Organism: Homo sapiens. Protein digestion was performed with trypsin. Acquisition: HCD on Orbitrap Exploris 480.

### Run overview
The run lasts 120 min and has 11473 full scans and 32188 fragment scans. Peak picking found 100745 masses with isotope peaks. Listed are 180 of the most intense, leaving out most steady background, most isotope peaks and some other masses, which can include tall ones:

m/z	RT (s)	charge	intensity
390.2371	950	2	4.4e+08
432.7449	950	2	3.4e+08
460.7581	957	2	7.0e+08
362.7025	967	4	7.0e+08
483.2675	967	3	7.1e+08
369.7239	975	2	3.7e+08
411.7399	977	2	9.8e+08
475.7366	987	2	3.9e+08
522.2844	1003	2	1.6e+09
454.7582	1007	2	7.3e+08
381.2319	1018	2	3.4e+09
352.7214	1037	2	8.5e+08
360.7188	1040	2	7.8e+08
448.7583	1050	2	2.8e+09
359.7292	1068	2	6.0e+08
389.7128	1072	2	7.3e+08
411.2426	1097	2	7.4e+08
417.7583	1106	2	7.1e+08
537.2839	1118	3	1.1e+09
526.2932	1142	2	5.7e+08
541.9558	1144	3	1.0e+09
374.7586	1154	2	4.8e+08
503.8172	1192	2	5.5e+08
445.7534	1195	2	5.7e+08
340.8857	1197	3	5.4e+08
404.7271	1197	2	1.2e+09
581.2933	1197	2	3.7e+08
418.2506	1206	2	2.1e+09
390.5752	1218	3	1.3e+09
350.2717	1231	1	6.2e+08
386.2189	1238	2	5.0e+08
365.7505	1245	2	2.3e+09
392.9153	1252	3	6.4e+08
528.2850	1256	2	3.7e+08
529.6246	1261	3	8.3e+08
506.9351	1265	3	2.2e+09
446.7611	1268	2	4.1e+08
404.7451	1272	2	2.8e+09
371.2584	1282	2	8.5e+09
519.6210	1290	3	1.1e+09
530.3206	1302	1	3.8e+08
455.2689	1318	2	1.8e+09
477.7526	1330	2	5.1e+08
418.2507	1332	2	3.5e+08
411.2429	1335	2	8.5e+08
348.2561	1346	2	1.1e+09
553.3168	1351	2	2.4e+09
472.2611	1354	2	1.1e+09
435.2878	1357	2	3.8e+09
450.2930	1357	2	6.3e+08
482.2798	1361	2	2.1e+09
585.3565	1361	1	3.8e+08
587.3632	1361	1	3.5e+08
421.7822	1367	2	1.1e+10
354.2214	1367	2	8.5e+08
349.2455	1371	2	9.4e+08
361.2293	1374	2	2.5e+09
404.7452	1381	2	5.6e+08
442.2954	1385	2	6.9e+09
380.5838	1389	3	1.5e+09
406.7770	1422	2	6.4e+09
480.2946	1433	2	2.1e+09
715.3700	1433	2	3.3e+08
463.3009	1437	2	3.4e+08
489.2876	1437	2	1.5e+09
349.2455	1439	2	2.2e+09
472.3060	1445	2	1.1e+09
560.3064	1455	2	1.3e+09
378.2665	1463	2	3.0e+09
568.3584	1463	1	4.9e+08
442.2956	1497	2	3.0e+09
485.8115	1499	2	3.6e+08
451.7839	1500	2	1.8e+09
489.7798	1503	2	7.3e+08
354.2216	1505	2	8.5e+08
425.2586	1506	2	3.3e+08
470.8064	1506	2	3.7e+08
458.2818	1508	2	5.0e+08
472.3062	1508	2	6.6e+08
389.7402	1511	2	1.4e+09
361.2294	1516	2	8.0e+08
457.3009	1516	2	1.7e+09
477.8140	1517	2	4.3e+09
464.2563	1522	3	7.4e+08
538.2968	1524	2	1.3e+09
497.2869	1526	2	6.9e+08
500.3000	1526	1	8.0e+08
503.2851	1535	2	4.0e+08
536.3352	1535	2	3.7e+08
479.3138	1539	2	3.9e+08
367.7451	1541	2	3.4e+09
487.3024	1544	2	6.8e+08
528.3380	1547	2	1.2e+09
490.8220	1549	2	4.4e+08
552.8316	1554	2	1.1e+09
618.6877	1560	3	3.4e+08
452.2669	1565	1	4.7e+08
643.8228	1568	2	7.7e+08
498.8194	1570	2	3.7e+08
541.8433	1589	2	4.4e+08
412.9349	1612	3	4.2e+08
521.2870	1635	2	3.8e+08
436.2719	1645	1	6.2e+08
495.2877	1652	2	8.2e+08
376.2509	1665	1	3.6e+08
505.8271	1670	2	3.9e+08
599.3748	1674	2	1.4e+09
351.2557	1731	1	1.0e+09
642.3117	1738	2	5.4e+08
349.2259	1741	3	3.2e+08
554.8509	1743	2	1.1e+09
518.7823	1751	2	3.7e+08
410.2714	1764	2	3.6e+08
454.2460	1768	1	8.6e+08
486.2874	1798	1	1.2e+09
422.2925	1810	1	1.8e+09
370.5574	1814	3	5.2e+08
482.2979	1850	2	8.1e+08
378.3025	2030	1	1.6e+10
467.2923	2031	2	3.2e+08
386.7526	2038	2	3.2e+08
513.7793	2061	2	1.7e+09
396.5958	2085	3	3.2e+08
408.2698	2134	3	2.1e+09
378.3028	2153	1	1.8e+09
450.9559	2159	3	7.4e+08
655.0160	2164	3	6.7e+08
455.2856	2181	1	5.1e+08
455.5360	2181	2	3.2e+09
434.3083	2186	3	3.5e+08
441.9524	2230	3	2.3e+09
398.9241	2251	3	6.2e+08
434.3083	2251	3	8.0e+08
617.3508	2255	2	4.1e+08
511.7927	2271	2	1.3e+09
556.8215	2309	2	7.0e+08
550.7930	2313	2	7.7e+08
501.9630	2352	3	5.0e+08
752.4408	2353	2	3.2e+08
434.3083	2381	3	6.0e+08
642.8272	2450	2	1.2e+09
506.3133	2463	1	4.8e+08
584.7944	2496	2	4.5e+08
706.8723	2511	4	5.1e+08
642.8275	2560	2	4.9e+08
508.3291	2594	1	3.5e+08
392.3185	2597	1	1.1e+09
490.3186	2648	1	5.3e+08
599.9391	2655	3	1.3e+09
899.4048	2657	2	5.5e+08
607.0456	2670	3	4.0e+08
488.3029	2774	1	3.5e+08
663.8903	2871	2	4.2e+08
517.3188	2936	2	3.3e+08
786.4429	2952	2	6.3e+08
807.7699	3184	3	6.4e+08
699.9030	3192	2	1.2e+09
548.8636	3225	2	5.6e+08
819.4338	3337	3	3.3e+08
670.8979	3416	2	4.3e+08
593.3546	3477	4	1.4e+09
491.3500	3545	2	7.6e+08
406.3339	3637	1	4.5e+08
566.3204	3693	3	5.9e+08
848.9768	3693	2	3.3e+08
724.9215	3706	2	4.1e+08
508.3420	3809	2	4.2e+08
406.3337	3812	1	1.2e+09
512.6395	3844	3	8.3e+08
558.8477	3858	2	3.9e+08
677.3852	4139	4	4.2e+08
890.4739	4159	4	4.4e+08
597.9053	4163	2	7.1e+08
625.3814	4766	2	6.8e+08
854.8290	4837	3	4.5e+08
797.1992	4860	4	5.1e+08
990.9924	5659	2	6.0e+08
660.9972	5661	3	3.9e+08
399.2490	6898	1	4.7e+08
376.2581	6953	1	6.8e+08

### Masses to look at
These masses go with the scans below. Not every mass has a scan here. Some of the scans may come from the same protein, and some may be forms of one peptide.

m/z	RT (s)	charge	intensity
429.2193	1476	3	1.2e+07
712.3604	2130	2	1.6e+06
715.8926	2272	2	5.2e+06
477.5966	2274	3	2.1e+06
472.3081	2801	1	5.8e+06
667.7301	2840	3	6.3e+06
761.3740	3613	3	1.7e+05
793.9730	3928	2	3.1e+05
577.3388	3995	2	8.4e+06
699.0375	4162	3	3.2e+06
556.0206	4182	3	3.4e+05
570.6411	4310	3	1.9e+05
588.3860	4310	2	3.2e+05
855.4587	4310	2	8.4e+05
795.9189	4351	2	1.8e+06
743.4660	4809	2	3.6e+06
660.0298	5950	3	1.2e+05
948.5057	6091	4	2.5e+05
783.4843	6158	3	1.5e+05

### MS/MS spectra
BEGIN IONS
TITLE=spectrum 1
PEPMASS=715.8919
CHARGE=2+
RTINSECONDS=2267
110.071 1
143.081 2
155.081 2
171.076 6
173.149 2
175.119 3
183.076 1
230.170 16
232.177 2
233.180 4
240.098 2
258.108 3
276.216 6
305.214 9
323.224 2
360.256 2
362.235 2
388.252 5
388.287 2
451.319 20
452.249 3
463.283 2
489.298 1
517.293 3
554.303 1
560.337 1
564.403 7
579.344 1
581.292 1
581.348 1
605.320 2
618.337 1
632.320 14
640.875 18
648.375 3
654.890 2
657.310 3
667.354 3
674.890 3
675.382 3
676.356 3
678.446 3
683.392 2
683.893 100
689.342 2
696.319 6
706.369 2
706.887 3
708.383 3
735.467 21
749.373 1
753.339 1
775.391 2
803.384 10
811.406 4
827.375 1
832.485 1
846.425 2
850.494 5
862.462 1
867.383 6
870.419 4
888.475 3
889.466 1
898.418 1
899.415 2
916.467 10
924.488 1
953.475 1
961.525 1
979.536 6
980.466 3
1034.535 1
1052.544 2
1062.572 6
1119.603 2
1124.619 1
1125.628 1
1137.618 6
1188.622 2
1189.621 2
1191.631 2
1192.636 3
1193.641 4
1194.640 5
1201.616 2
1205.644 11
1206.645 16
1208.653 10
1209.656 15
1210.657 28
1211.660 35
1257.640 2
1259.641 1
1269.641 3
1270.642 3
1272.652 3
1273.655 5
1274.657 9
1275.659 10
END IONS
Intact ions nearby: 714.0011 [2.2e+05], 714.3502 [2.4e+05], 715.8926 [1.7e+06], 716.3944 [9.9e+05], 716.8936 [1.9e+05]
Peak assignments:
* 305.21 = intact tag
* 451.32 = y1
* 452.25 = b1
* 517.29 = b2-CH4SO
* 564.40 = y2
* 581.29 = b2
* 632.32 = b3-CH4SO
* 678.45 = y3
* 683.89 = parent-CH4SO²⁺
* 689.34 = b4-CH4SO
* 696.32 = b3
* 706.89 = parent-H2O²⁺
* 735.47 = y4
* 753.34 = b4
* 803.38 = b5-CH4SO
* 832.49 = y5-H2O
* 850.49 = y5
* 867.38 = b5
* 916.47 = b6-CH4SO
* 961.53 = y6-H2O
* 979.54 = y6
* 980.47 = b6
Best candidate: [TMTpro]-M[Oxidation]EDGNIK[TMTpro]
How sure: 99%
From: Integrin alpha-1 (ITGA1, P56199)

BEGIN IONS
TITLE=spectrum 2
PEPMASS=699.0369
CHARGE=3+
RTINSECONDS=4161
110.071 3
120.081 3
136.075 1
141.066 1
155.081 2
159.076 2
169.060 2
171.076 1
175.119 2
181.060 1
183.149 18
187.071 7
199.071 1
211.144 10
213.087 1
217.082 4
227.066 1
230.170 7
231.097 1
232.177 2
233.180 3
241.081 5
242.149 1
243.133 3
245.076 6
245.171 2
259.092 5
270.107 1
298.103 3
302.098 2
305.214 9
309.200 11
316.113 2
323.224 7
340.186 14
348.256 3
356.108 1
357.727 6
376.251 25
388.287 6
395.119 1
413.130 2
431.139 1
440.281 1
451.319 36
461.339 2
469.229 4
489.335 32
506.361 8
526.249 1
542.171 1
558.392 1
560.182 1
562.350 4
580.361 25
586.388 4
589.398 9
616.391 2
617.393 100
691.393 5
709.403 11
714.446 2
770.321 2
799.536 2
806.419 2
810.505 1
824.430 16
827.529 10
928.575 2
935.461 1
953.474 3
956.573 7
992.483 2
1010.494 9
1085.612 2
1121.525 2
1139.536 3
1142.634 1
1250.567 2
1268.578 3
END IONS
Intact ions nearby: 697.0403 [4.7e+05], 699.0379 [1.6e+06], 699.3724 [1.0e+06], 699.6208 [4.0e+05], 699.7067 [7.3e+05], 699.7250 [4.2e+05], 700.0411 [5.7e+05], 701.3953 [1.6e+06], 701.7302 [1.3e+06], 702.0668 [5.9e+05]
Peak assignments:
* 159.08 = internal-EG-CO
* 169.06 = internal-EG-H2O
* 183.15 = internal-PL-CO
* 187.07 = internal-EG
* 211.14 = internal-PL
* 217.08 = internal-ED-CO
* 227.07 = internal-ED-H2O
* 231.10 = internal-EE-CO
* 241.08 = internal-EE-H2O
* 242.15 = internal-LQ
* 243.13 = internal-LE
* 245.08 = internal-ED
* 259.09 = internal-EE
* 298.10 = internal-EEG-H2O
* 302.10 = internal-GED
* 305.21 = intact tag
* 316.11 = internal-EEG
* 340.19 = internal-PLE
* 348.26 = a1
* 376.25 = b1
* 431.14 = internal-EGED
* 451.32 = y1
* 461.34 = a2
* 469.23 = internal-PLEE
* 489.34 = b2
* 526.25 = internal-PLEEG
* 562.35 = y2-H2O
* 580.36 = y2
* 589.40 = a3
* 617.39 = b3
* 691.39 = y3-H2O
* 709.40 = y3
* 714.45 = b4
* 799.54 = a5
* 806.42 = y4-H2O
* 810.51 = b5-NH3
* 824.43 = y4
* 827.53 = b5
* 928.58 = a6
* 935.46 = y5-H2O
* 953.47 = y5
* 956.57 = b6
* 992.48 = y6-H2O
* 1010.49 = y6
* 1085.61 = b7
* 1121.53 = y7-H2O
* 1139.54 = y7
* 1142.63 = b8
* 1250.57 = y8-H2O
* 1268.58 = y8
Best candidate: [TMTpro]-ALQPLEEGEDEEK[TMTpro]
How sure: 99%
From: Major vault protein (MVP, Q14764)

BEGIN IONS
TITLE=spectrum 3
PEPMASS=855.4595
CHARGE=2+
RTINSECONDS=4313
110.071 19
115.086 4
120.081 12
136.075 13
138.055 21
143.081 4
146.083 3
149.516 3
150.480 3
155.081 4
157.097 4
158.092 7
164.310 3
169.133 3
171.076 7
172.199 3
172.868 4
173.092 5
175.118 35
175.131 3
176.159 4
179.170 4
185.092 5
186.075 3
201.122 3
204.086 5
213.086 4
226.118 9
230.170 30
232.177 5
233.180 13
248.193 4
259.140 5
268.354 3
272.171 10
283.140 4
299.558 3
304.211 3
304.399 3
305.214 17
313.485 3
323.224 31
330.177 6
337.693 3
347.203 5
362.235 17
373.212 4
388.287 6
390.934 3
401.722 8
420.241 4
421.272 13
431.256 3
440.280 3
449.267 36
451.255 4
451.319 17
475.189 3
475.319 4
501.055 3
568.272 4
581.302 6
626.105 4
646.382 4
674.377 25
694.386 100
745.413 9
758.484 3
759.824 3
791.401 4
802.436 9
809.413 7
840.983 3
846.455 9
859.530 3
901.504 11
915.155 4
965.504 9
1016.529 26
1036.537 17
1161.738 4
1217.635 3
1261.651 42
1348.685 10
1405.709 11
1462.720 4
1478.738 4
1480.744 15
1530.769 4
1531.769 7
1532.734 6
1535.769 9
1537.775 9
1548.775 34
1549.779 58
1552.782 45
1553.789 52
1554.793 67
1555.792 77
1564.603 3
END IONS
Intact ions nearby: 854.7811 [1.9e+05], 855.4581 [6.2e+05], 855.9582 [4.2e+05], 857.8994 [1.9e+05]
Peak assignments:
* 120.08 = imm F
* 158.09 = y1-NH3
* 175.12 = y1
* 259.14 = y2-NH3
* 305.21 = intact tag
* 330.18 = y3-NH3
* 347.20 = y3
* 362.24 = b1
* 421.27 = a2
* 431.26 = b2-H2O
* 449.27 = b2
* 568.27 = internal-PQAGVD
* 581.30 = y5
* 646.38 = a4
* 674.38 = b4
* 694.39 = y6
* 745.41 = b5
* 791.40 = y7-H2O
* 802.44 = b6
* 809.41 = y7
* 846.46 = parent-H2O²⁺
* 901.50 = b7
* 965.50 = y9
* 1016.53 = b8
* 1036.54 = y10
* 1261.65 = y12
* 1348.69 = y13
Best candidate: [TMTpro]-GSPQAGVDLSFATR
How sure: 99%
From: Beta-1-syntrophin (SNTB1, Q13884)

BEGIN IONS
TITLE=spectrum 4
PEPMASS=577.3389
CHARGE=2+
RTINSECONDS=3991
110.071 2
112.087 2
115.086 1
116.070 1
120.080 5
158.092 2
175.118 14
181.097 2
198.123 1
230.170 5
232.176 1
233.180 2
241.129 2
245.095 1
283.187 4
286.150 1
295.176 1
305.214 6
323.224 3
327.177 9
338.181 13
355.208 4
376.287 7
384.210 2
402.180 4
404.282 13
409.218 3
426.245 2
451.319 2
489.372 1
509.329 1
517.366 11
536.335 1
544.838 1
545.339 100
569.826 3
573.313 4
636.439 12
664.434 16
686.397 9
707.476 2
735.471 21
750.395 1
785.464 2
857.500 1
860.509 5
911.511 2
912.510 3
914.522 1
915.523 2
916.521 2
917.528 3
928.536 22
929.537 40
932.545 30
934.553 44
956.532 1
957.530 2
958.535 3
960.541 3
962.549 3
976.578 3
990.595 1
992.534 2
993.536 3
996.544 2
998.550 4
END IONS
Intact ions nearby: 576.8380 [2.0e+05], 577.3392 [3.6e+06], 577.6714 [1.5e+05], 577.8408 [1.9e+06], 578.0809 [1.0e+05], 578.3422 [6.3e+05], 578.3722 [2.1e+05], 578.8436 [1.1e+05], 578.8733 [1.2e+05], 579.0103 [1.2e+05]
Peak assignments:
* 112.09 = imm R-NH3
* 120.08 = imm F
* 158.09 = y1-NH3
* 175.12 = y1
* 305.21 = intact tag
* 355.21 = y3-CH4SO
* 376.29 = a1
* 402.18 = y3-NH3
* 404.28 = b1
* 426.25 = y4-CH4SO
* 489.37 = a2
* 517.37 = b2
* 545.34 = parent-CH4SO²⁺
* 573.31 = y5-CH4SO
* 636.44 = a3
* 664.43 = b3
* 686.40 = y6-CH4SO
* 707.48 = a4
* 735.47 = b4
* 750.40 = y6
Best candidate: [TMTpro]-VLFAPM[Oxidation]R
How sure: 95%
From: Major vault protein (MVP, Q14764)

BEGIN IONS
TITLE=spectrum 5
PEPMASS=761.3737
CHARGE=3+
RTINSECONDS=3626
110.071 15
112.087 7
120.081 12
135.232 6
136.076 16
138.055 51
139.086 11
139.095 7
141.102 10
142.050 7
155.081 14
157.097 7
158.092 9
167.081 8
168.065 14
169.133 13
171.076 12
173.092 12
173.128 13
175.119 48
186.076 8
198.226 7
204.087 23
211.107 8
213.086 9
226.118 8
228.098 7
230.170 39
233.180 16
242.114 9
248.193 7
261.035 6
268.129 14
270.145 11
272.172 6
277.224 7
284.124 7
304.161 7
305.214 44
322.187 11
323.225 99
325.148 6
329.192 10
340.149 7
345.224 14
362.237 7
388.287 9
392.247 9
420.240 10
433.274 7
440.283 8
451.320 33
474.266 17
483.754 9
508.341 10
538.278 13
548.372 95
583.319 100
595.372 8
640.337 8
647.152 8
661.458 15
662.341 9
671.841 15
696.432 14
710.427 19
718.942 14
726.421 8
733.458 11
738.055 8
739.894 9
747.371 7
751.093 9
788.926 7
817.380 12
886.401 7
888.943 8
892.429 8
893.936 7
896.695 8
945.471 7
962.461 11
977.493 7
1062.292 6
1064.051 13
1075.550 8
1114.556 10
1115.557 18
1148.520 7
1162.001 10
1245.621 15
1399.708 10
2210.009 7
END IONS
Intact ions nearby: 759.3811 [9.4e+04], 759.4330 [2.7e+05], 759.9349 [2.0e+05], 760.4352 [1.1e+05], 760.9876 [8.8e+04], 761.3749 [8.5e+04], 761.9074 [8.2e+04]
Peak assignments: none
Best candidate: unknown

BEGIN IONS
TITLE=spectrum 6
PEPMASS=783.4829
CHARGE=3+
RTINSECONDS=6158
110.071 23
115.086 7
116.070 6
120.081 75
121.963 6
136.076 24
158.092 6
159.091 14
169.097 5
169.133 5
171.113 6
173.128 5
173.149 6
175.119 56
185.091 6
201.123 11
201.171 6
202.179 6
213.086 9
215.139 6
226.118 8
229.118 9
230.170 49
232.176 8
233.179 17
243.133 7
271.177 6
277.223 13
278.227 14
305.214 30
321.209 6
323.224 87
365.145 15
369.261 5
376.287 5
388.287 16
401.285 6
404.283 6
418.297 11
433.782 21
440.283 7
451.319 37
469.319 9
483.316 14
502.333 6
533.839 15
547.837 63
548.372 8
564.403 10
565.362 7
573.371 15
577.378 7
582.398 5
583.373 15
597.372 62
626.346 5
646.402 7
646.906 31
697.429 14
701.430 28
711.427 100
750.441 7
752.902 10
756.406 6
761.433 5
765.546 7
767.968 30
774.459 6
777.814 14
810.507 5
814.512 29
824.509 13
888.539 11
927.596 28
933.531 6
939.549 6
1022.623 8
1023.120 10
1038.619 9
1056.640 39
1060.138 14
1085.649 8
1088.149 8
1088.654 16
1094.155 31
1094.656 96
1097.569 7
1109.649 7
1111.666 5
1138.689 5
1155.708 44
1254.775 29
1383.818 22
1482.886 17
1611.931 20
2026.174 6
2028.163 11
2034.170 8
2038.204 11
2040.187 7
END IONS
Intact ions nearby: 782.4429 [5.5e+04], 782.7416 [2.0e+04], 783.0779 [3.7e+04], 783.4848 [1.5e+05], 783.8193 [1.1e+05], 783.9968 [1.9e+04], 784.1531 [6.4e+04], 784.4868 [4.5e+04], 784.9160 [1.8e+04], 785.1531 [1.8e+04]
Peak assignments:
* 158.09 = y1-NH3
* 175.12 = y1
* 201.12 = internal-EV-CO
* 215.14 = internal-TI
* 229.12 = internal-EV
* 243.13 = internal-EI
* 271.18 = y2-NH3
* 305.21 = intact tag
* 369.26 = b1²⁺
* 401.29 = y3
* 433.78 = b2²⁺
* 483.32 = b3²⁺
* 502.33 = y4
* 547.84 = b4²⁺
* 573.37 = y5
* 597.37 = b5²⁺
* 646.91 = b6²⁺
* 701.43 = y6
* 711.43 = b7²⁺
* 767.97 = b8²⁺
* 777.81 = parent-NH3³⁺
* 814.51 = y7
* 824.51 = b9²⁺
* 888.54 = b10²⁺
* 927.60 = y8
* 1038.62 = y9-H2O
* 1056.64 = y9
* 1138.69 = y10-NH3
* 1155.71 = y10
* 1254.78 = y11
* 1383.82 = y12
* 1482.89 = y13
* 1611.93 = y14
Best candidate: [TMTpro]-K[TMTpro]EVEVVEIIQATIIR
How sure: 99%
From: Major vault protein (MVP, Q14764)

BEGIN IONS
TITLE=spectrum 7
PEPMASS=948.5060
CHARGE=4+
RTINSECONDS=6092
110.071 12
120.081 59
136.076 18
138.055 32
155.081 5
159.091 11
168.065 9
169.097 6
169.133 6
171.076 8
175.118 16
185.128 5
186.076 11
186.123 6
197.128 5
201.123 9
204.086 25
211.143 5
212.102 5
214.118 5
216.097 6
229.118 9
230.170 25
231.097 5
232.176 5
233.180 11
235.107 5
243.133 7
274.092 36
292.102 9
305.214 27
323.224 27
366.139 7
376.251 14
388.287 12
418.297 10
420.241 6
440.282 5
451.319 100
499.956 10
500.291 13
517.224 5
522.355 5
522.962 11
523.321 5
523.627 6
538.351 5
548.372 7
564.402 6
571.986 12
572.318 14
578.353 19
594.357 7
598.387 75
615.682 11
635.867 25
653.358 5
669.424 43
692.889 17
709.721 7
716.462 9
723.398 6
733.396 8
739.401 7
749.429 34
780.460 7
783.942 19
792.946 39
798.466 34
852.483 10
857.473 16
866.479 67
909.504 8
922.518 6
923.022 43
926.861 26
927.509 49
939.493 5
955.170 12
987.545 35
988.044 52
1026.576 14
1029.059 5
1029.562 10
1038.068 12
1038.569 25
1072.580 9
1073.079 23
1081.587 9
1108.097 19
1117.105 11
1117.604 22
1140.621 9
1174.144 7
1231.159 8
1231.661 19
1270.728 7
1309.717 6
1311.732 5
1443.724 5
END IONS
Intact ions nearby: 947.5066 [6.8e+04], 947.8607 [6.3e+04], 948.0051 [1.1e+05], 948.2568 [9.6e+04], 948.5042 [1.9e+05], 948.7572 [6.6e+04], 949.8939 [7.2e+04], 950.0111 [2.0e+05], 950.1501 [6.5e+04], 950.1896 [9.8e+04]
Peak assignments:
* 120.08 = imm F
* 185.13 = internal-AL
* 186.12 = internal-NV-CO
* 201.12 = internal-LS
* 214.12 = internal-NV
* 216.10 = internal-TN
* 229.12 = internal-LD
* 231.10 = internal-ET
* 235.11 = internal-SF
* 243.13 = internal-IE
* 305.21 = intact tag
* 376.25 = b1
* 451.32 = y1
* 523.32 = b2
* 578.35 = b5²⁺
* 594.36 = b3
* 598.39 = y2
* 635.87 = b6²⁺
* 669.42 = y3
* 692.89 = b7²⁺
* 723.40 = b4
* 749.43 = b8²⁺
* 780.46 = y4-H2O
* 783.94 = b9-H2O²⁺
* 792.95 = b9²⁺
* 798.47 = y4
* 857.47 = b10-H2O²⁺
* 866.48 = b10²⁺
* 909.50 = y5-H2O
* 923.02 = b11²⁺
* 927.51 = y5
* 987.55 = b12²⁺
* 988.04 = b12²⁺ iso1
* 1026.58 = y6
* 1029.06 = b13-H2O²⁺
* 1029.56 = b13-NH3²⁺
* 1038.07 = b13²⁺
* 1038.57 = b13²⁺ iso1
* 1072.58 = b14-H2O²⁺
* 1073.08 = b14-NH3²⁺
* 1081.59 = b14²⁺
* 1108.10 = b15-H2O²⁺
* 1117.11 = b15²⁺
* 1117.60 = b15²⁺ iso1
* 1140.62 = y7
* 1231.16 = b17²⁺
* 1231.66 = b17²⁺ iso1
* 1270.73 = b6
* 1443.72 = y10
Best candidate: [TMTpro]-AFAEK[TMTpro]N[Deamidated]NLSFIETSALDSTNVEEAFK[TMTpro] via the M+2 peak
How sure: 90%
From: Ras-related protein Rab-11B (RAB11B, Q15907)

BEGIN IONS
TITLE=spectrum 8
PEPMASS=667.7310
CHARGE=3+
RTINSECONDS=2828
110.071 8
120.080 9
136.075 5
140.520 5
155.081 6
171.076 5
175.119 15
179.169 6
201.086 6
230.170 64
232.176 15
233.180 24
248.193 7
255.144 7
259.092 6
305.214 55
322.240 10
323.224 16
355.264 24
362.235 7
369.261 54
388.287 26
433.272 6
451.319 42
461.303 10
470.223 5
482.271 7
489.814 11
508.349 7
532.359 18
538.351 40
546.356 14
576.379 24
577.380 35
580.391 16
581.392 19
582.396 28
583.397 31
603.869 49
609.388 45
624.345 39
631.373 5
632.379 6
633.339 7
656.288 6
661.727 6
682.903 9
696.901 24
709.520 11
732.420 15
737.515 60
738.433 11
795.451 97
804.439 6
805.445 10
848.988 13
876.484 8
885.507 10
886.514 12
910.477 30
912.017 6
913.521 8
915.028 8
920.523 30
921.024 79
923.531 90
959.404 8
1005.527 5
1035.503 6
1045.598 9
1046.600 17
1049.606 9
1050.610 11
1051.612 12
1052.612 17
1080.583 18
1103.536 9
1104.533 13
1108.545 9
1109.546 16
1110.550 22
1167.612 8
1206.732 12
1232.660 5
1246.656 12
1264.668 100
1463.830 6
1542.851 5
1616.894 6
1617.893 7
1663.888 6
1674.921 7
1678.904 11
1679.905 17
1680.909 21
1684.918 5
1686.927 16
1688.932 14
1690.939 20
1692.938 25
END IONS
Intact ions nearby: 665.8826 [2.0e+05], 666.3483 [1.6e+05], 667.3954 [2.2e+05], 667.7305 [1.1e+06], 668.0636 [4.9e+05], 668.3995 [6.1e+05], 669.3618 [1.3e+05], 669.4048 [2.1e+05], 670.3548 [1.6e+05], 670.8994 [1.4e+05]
Peak assignments:
* 305.21 = intact tag
* 369.26 = b1²⁺
* 451.32 = y1
* 461.30 = b3²⁺
* 470.22 = internal-PSGLN[Deamidated]
* 489.81 = b4²⁺
* 538.35 = y2
* 546.36 = b5²⁺
* 603.87 = b6²⁺
* 609.39 = y3
* 632.38 = b7²⁺
* 661.73 = parent-H2O³⁺
* 696.90 = b8²⁺
* 709.52 = a1
* 732.42 = b9²⁺
* 737.52 = b1
* 738.43 = y4
* 795.45 = y5
* 910.48 = y6
* 1080.58 = y8
* 1167.61 = y9
* 1206.73 = b6
* 1246.66 = y10-H2O
* 1264.67 = y10
* 1463.83 = b9
Best candidate: [TMTpro]-K[TMTpro]PSGLN[Deamidated]GEASK[TMTpro]
How sure: 99%
From: CD44 antigen (CD44, P16070)

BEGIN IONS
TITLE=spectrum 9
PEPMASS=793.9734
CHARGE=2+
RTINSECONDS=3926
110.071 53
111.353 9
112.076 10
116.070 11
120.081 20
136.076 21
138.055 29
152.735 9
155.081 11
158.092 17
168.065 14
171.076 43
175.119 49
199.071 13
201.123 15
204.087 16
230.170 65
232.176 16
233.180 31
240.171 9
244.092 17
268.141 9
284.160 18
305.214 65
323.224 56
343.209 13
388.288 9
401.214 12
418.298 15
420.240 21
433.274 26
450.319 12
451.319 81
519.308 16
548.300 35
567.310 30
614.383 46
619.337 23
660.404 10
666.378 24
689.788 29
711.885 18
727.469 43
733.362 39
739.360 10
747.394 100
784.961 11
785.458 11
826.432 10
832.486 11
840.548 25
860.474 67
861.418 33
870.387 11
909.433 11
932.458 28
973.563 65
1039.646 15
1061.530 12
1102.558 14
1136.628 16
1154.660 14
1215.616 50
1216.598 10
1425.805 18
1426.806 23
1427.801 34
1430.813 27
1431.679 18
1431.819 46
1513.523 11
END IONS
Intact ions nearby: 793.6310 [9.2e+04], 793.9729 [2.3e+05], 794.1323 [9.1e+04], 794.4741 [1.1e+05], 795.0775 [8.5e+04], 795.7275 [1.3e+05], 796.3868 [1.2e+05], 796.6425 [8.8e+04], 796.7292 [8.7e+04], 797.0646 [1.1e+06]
Peak assignments:
* 136.08 = imm Y
* 305.21 = intact tag
* 433.27 = b1
* 451.32 = y1
* 548.30 = b2
* 614.38 = y2
* 619.34 = b3
* 727.47 = y3
* 747.39 = b4
* 784.96 = parent-H2O²⁺
* 785.46 = parent-NH3²⁺
* 832.49 = a5
* 840.55 = y4
* 860.47 = b5
* 973.56 = b6
* 1039.65 = y6
* 1136.63 = b7
Best candidate: [TMTpro]-QDAQILYK[TMTpro]
How sure: 99%
From: Annexin A3 (ANXA3, P12429)

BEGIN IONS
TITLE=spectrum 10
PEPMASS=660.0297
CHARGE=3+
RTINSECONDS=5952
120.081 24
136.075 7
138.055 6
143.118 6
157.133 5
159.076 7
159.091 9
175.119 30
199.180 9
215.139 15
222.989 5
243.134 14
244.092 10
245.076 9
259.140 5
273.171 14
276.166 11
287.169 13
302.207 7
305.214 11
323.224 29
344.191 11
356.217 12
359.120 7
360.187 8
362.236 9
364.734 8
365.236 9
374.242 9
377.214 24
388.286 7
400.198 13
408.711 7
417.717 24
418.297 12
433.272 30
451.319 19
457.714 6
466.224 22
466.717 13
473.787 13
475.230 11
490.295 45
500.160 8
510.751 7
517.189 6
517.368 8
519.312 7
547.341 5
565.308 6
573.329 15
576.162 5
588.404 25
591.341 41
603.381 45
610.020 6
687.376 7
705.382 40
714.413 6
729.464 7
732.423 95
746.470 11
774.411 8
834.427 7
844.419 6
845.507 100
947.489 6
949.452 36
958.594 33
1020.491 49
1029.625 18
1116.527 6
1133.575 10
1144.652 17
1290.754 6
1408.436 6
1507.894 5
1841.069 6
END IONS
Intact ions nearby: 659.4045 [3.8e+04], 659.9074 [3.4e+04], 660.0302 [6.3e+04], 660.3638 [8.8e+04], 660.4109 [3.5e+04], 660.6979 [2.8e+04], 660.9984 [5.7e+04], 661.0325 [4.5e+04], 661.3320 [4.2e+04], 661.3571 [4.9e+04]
Peak assignments:
* 159.08 = internal-GT
* 175.12 = y1
* 215.14 = internal-LT
* 243.13 = internal-IE
* 244.09 = internal-NE
* 245.08 = internal-ED
* 259.14 = y2-NH3
* 276.17 = y2
* 305.21 = intact tag
* 356.22 = internal-LIE
* 359.12 = internal-NED
* 360.19 = y3-NH3
* 362.24 = b1
* 377.21 = y3
* 433.27 = b2
* 490.30 = b3
* 573.33 = b4-H2O
* 591.34 = b4
* 603.38 = y5
* 687.38 = b5-H2O
* 705.38 = b5
* 714.41 = y6-H2O
* 732.42 = y6
* 834.43 = b6
* 845.51 = y7
* 949.45 = b7
* 958.59 = y8
* 1020.49 = b8
* 1029.63 = y9
* 1133.58 = b9
* 1144.65 = y10
Best candidate: [TMTpro]-GAGTNEDALIEILTTR
How sure: 99%
From: Annexin A3 (ANXA3, P12429)

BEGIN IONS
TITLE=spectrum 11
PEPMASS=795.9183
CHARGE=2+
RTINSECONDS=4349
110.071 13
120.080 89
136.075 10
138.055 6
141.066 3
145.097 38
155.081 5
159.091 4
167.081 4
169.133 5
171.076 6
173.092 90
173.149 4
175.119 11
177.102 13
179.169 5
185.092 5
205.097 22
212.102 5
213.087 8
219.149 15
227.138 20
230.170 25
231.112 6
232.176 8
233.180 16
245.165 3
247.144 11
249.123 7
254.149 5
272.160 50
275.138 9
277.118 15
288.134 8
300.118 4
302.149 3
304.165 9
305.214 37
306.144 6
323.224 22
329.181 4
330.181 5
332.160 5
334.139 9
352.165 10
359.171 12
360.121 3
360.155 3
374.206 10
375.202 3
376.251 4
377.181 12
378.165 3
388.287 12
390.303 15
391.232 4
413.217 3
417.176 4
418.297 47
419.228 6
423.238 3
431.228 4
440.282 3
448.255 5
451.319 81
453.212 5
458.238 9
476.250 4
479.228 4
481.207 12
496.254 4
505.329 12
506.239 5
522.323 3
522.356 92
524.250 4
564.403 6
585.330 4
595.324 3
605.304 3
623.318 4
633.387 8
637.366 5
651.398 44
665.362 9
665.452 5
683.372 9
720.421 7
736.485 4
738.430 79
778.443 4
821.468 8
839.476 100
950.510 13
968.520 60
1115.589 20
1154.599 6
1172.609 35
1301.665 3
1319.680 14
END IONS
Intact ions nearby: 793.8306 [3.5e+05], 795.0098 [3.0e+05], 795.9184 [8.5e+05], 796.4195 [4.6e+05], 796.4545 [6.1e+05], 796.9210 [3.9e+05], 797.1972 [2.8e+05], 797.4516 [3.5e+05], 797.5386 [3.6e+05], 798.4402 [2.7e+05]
Peak assignments:
* 120.08 = imm F
* 145.10 = a2
* 155.08 = b2-H2O
* 173.09 = b2
* 177.10 = internal-FG-CO
* 205.10 = internal-FG
* 219.15 = internal-VF-CO
* 247.14 = internal-VF
* 249.12 = internal-FE-CO
* 254.15 = b3-H2O
* 272.16 = b3
* 277.12 = internal-FE
* 304.17 = internal-VFG
* 305.21 = intact tag
* 334.14 = internal-GFE
* 352.17 = internal-FGF
* 360.16 = internal-FET-H2O
* 375.20 = internal-AVFG
* 378.17 = internal-FET
* 391.23 = a4
* 419.23 = b4
* 448.26 = a5
* 451.32 = y1
* 458.24 = b5-H2O
* 476.25 = b5
* 481.21 = internal-FGFE
* 505.33 = y2-NH3
* 522.36 = y2
* 595.32 = a6
* 605.30 = b6-H2O
* 623.32 = b6
* 633.39 = y3-H2O
* 651.40 = y3
* 720.42 = y4-H2O
* 738.43 = y4
* 821.47 = y5-H2O
* 839.48 = y5
* 950.51 = y6-H2O
* 968.52 = y6
* 1115.59 = y7
* 1154.60 = y8-H2O
* 1172.61 = y8
* 1301.67 = y9-H2O
* 1319.68 = y9
Best candidate: TAVFGFETSEAK[TMTpro]
How sure: 99%
From: Major vault protein (MVP, Q14764)

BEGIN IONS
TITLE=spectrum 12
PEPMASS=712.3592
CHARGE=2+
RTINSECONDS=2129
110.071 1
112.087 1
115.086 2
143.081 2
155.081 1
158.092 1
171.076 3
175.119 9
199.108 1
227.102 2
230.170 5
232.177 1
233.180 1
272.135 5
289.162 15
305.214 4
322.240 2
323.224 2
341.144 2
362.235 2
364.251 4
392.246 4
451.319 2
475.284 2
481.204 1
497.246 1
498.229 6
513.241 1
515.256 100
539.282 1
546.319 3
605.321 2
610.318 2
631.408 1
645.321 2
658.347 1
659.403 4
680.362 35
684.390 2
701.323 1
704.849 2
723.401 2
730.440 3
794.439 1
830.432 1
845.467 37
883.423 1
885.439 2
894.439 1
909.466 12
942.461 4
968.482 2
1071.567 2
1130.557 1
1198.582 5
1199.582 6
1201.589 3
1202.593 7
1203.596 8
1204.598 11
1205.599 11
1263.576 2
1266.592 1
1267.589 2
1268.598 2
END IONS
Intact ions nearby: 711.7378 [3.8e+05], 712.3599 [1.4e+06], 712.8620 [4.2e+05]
Peak assignments:
* 112.09 = imm R-NH3
* 158.09 = y1-NH3
* 175.12 = y1
* 199.11 = internal-PE-CO
* 227.10 = internal-PE
* 272.14 = y2-NH3
* 289.16 = y2
* 305.21 = intact tag
* 341.14 = internal-PEN
* 364.25 = a1
* 392.25 = b1
* 475.28 = b2-CH4SO
* 497.25 = y4-H2O
* 498.23 = y4-NH3
* 515.26 = y4
* 539.28 = b2
* 546.32 = b3-CH4SO
* 610.32 = b3
* 659.40 = b4-CH4SO
* 680.36 = parent-CH4SO²⁺
* 701.32 = y6
* 723.40 = b4
* 730.44 = b5-CH4SO
* 794.44 = b5
* 845.47 = b6-CH4SO
* 885.44 = y8
* 909.47 = b6
* 968.48 = y9-CH4SO
* 1071.57 = b8-CH4SO
Best candidate: [TMTpro]-SM[Oxidation]ALADPENR
How sure: 99%
From: Beta-1-syntrophin (SNTB1, Q13884)

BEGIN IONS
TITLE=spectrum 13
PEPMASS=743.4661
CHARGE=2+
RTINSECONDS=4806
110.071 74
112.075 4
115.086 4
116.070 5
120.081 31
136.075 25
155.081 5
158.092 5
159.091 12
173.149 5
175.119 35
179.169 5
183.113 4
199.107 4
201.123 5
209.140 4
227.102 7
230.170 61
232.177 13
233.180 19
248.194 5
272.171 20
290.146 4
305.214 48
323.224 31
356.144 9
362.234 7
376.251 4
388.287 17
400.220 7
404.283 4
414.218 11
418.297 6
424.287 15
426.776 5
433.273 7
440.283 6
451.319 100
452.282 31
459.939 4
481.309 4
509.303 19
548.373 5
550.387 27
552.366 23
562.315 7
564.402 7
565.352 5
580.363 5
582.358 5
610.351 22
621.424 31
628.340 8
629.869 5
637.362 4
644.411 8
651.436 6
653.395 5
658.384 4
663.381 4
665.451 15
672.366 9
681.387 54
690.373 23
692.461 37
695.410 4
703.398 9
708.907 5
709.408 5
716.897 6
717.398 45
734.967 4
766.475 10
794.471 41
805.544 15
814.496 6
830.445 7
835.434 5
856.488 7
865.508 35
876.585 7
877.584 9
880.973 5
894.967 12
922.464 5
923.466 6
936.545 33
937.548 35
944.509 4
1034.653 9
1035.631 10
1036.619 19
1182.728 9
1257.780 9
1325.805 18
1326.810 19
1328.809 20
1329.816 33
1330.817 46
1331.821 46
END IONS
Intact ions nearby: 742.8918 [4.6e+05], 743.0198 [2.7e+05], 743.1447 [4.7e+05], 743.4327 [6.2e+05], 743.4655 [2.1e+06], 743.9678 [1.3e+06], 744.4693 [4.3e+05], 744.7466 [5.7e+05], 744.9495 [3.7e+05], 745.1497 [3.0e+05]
Peak assignments:
* 120.08 = imm F
* 305.21 = intact tag
* 424.29 = a1
* 451.32 = y1
* 452.28 = b1
* 481.31 = a2
* 509.30 = b2
* 550.39 = y2
* 582.36 = a3
* 610.35 = b3
* 621.42 = y3
* 653.40 = a4
* 663.38 = b4-H2O
* 681.39 = b4
* 692.46 = y4
* 766.48 = a5
* 794.47 = b5
* 805.54 = y5
* 865.51 = b6
* 876.59 = y6
* 936.55 = b7
* 937.55 = b7 iso1
* 1034.65 = y8
Best candidate: [TMTpro]-FGTAIAAVK[TMTpro]
How sure: 99%
From: Integrin alpha-1 (ITGA1, P56199)

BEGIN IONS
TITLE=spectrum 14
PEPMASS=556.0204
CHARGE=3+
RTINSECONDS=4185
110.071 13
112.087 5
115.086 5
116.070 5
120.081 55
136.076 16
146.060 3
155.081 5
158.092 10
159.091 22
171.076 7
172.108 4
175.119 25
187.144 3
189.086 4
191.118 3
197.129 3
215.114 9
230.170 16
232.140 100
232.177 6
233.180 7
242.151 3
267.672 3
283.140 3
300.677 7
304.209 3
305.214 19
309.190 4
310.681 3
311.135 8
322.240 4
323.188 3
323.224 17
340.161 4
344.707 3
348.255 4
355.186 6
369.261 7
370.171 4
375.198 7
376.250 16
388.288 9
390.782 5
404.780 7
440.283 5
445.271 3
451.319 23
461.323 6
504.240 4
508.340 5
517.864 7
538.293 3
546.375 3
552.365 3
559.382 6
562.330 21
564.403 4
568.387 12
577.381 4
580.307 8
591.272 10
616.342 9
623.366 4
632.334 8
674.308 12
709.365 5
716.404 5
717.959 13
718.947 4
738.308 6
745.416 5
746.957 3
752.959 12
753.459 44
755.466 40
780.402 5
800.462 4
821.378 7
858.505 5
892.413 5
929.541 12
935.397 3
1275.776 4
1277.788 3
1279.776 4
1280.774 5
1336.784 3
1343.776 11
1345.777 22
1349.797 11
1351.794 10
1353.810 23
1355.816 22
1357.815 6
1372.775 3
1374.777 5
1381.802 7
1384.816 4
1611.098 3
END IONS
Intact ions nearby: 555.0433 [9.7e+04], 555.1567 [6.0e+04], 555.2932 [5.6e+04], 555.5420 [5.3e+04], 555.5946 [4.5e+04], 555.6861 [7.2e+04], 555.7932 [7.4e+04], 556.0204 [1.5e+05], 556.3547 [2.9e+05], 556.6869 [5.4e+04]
Peak assignments:
* 112.09 = imm R-NH3
* 158.09 = y1-NH3
* 175.12 = y1
* 215.11 = y2-NH3
* 232.14 = y2
* 305.21 = intact tag
* 369.26 = b1²⁺
* 404.78 = b2²⁺
* 461.32 = b3²⁺
* 517.86 = b4²⁺
* 559.38 = b5-H2O²⁺
* 568.39 = b5²⁺
* 632.33 = y6
* 717.96 = b8²⁺
* 745.42 = y7
* 858.51 = y8
* 929.54 = y9
Best candidate: [TMTpro]-K[TMTpro]ALLTLADGR
How sure: 99%
From: Annexin A3 (ANXA3, P12429)

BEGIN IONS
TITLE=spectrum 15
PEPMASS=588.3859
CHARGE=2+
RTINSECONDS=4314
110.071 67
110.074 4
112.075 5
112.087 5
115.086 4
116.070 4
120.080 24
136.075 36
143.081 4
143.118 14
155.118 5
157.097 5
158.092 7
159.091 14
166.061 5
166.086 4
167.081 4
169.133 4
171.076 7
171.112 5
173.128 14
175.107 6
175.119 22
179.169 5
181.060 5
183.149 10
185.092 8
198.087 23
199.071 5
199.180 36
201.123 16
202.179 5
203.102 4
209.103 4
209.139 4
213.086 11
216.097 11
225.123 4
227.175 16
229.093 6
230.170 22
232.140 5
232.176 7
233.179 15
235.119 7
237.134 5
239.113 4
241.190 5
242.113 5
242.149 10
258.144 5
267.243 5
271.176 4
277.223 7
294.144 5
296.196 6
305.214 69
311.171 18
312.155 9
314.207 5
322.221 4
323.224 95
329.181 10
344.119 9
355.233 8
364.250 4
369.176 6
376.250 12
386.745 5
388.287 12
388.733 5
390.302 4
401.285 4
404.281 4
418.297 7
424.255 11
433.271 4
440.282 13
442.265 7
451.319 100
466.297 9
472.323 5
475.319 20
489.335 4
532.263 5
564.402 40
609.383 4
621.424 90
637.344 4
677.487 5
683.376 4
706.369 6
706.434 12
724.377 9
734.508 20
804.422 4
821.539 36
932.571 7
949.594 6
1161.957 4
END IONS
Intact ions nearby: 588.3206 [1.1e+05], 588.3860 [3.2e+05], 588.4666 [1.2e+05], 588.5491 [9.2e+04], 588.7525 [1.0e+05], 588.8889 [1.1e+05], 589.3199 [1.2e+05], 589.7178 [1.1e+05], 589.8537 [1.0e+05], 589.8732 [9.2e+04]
Peak assignments:
* 199.18 = a2
* 227.18 = b2
* 258.14 = internal-SLG
* 305.21 = intact tag
* 311.17 = internal-LQS-H2O
* 329.18 = internal-LQS
* 355.23 = b3
* 424.26 = b4-H2O
* 442.27 = b4
* 451.32 = y1
* 466.30 = y6-H2O²⁺
* 564.40 = y2
* 621.42 = y3
* 734.51 = y4
* 821.54 = y5
* 932.57 = y6-NH3
* 949.59 = y6
Best candidate: LLQSLGLK[TMTpro]
How sure: 99%
From: Major vault protein (MVP, Q14764)

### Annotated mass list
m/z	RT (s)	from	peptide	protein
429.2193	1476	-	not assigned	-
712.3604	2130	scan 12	[TMTpro]-SM[Oxidation]ALADPENR	SNTB1
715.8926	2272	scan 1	[TMTpro]-M[Oxidation]EDGNIK[TMTpro]	ITGA1
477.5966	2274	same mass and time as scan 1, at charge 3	[TMTpro]-M[Oxidation]EDGNIK[TMTpro]	ITGA1
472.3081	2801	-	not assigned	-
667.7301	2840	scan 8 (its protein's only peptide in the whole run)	[TMTpro]-K[TMTpro]PSGLN[Deamidated]GEASK[TMTpro]	CD44 (rests on one peptide)
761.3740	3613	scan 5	not assigned	-
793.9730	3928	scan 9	[TMTpro]-QDAQILYK[TMTpro]	ANXA3
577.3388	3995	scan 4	[TMTpro]-VLFAPM[Oxidation]R	MVP
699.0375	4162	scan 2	[TMTpro]-ALQPLEEGEDEEK[TMTpro]	MVP
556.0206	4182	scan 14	[TMTpro]-K[TMTpro]ALLTLADGR	ANXA3
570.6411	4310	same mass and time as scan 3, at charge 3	[TMTpro]-GSPQAGVDLSFATR	SNTB1
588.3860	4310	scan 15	LLQSLGLK[TMTpro]	MVP
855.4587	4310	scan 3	[TMTpro]-GSPQAGVDLSFATR	SNTB1
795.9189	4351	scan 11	TAVFGFETSEAK[TMTpro]	MVP
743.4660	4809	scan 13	[TMTpro]-FGTAIAAVK[TMTpro]	ITGA1
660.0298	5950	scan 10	[TMTpro]-GAGTNEDALIEILTTR	ANXA3
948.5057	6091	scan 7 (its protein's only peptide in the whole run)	[TMTpro]-AFAEK[TMTpro]N[Deamidated]NLSFIETSALDSTNVEEAFK[TMTpro] via the M+2 peak	RAB11B (rests on one peptide)
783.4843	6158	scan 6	[TMTpro]-K[TMTpro]EVEVVEIIQATIIR	MVP

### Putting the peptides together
- Scans 1 and 13: 2 peptides of Integrin alpha-1 (ITGA1, P56199). These scans cover residues 470-476 and 571-579 of its 1179 residues.
- Scans 2, 4, 6, 11 and 15: 5 peptides of Major vault protein (MVP, Q14764). These scans cover residues 43-49, 155-169, 336-348, 601-612 and 821-828 of its 893 residues.
- Scans 3 and 12: 2 peptides of Beta-1-syntrophin (SNTB1, Q13884). These scans cover residues 254-263 and 388-401 of its 538 residues.
- Scans 9, 10 and 14: 3 peptides of Annexin A3 (ANXA3, P12429). These scans cover residues 105-120, 154-163 and 177-184 of its 323 residues.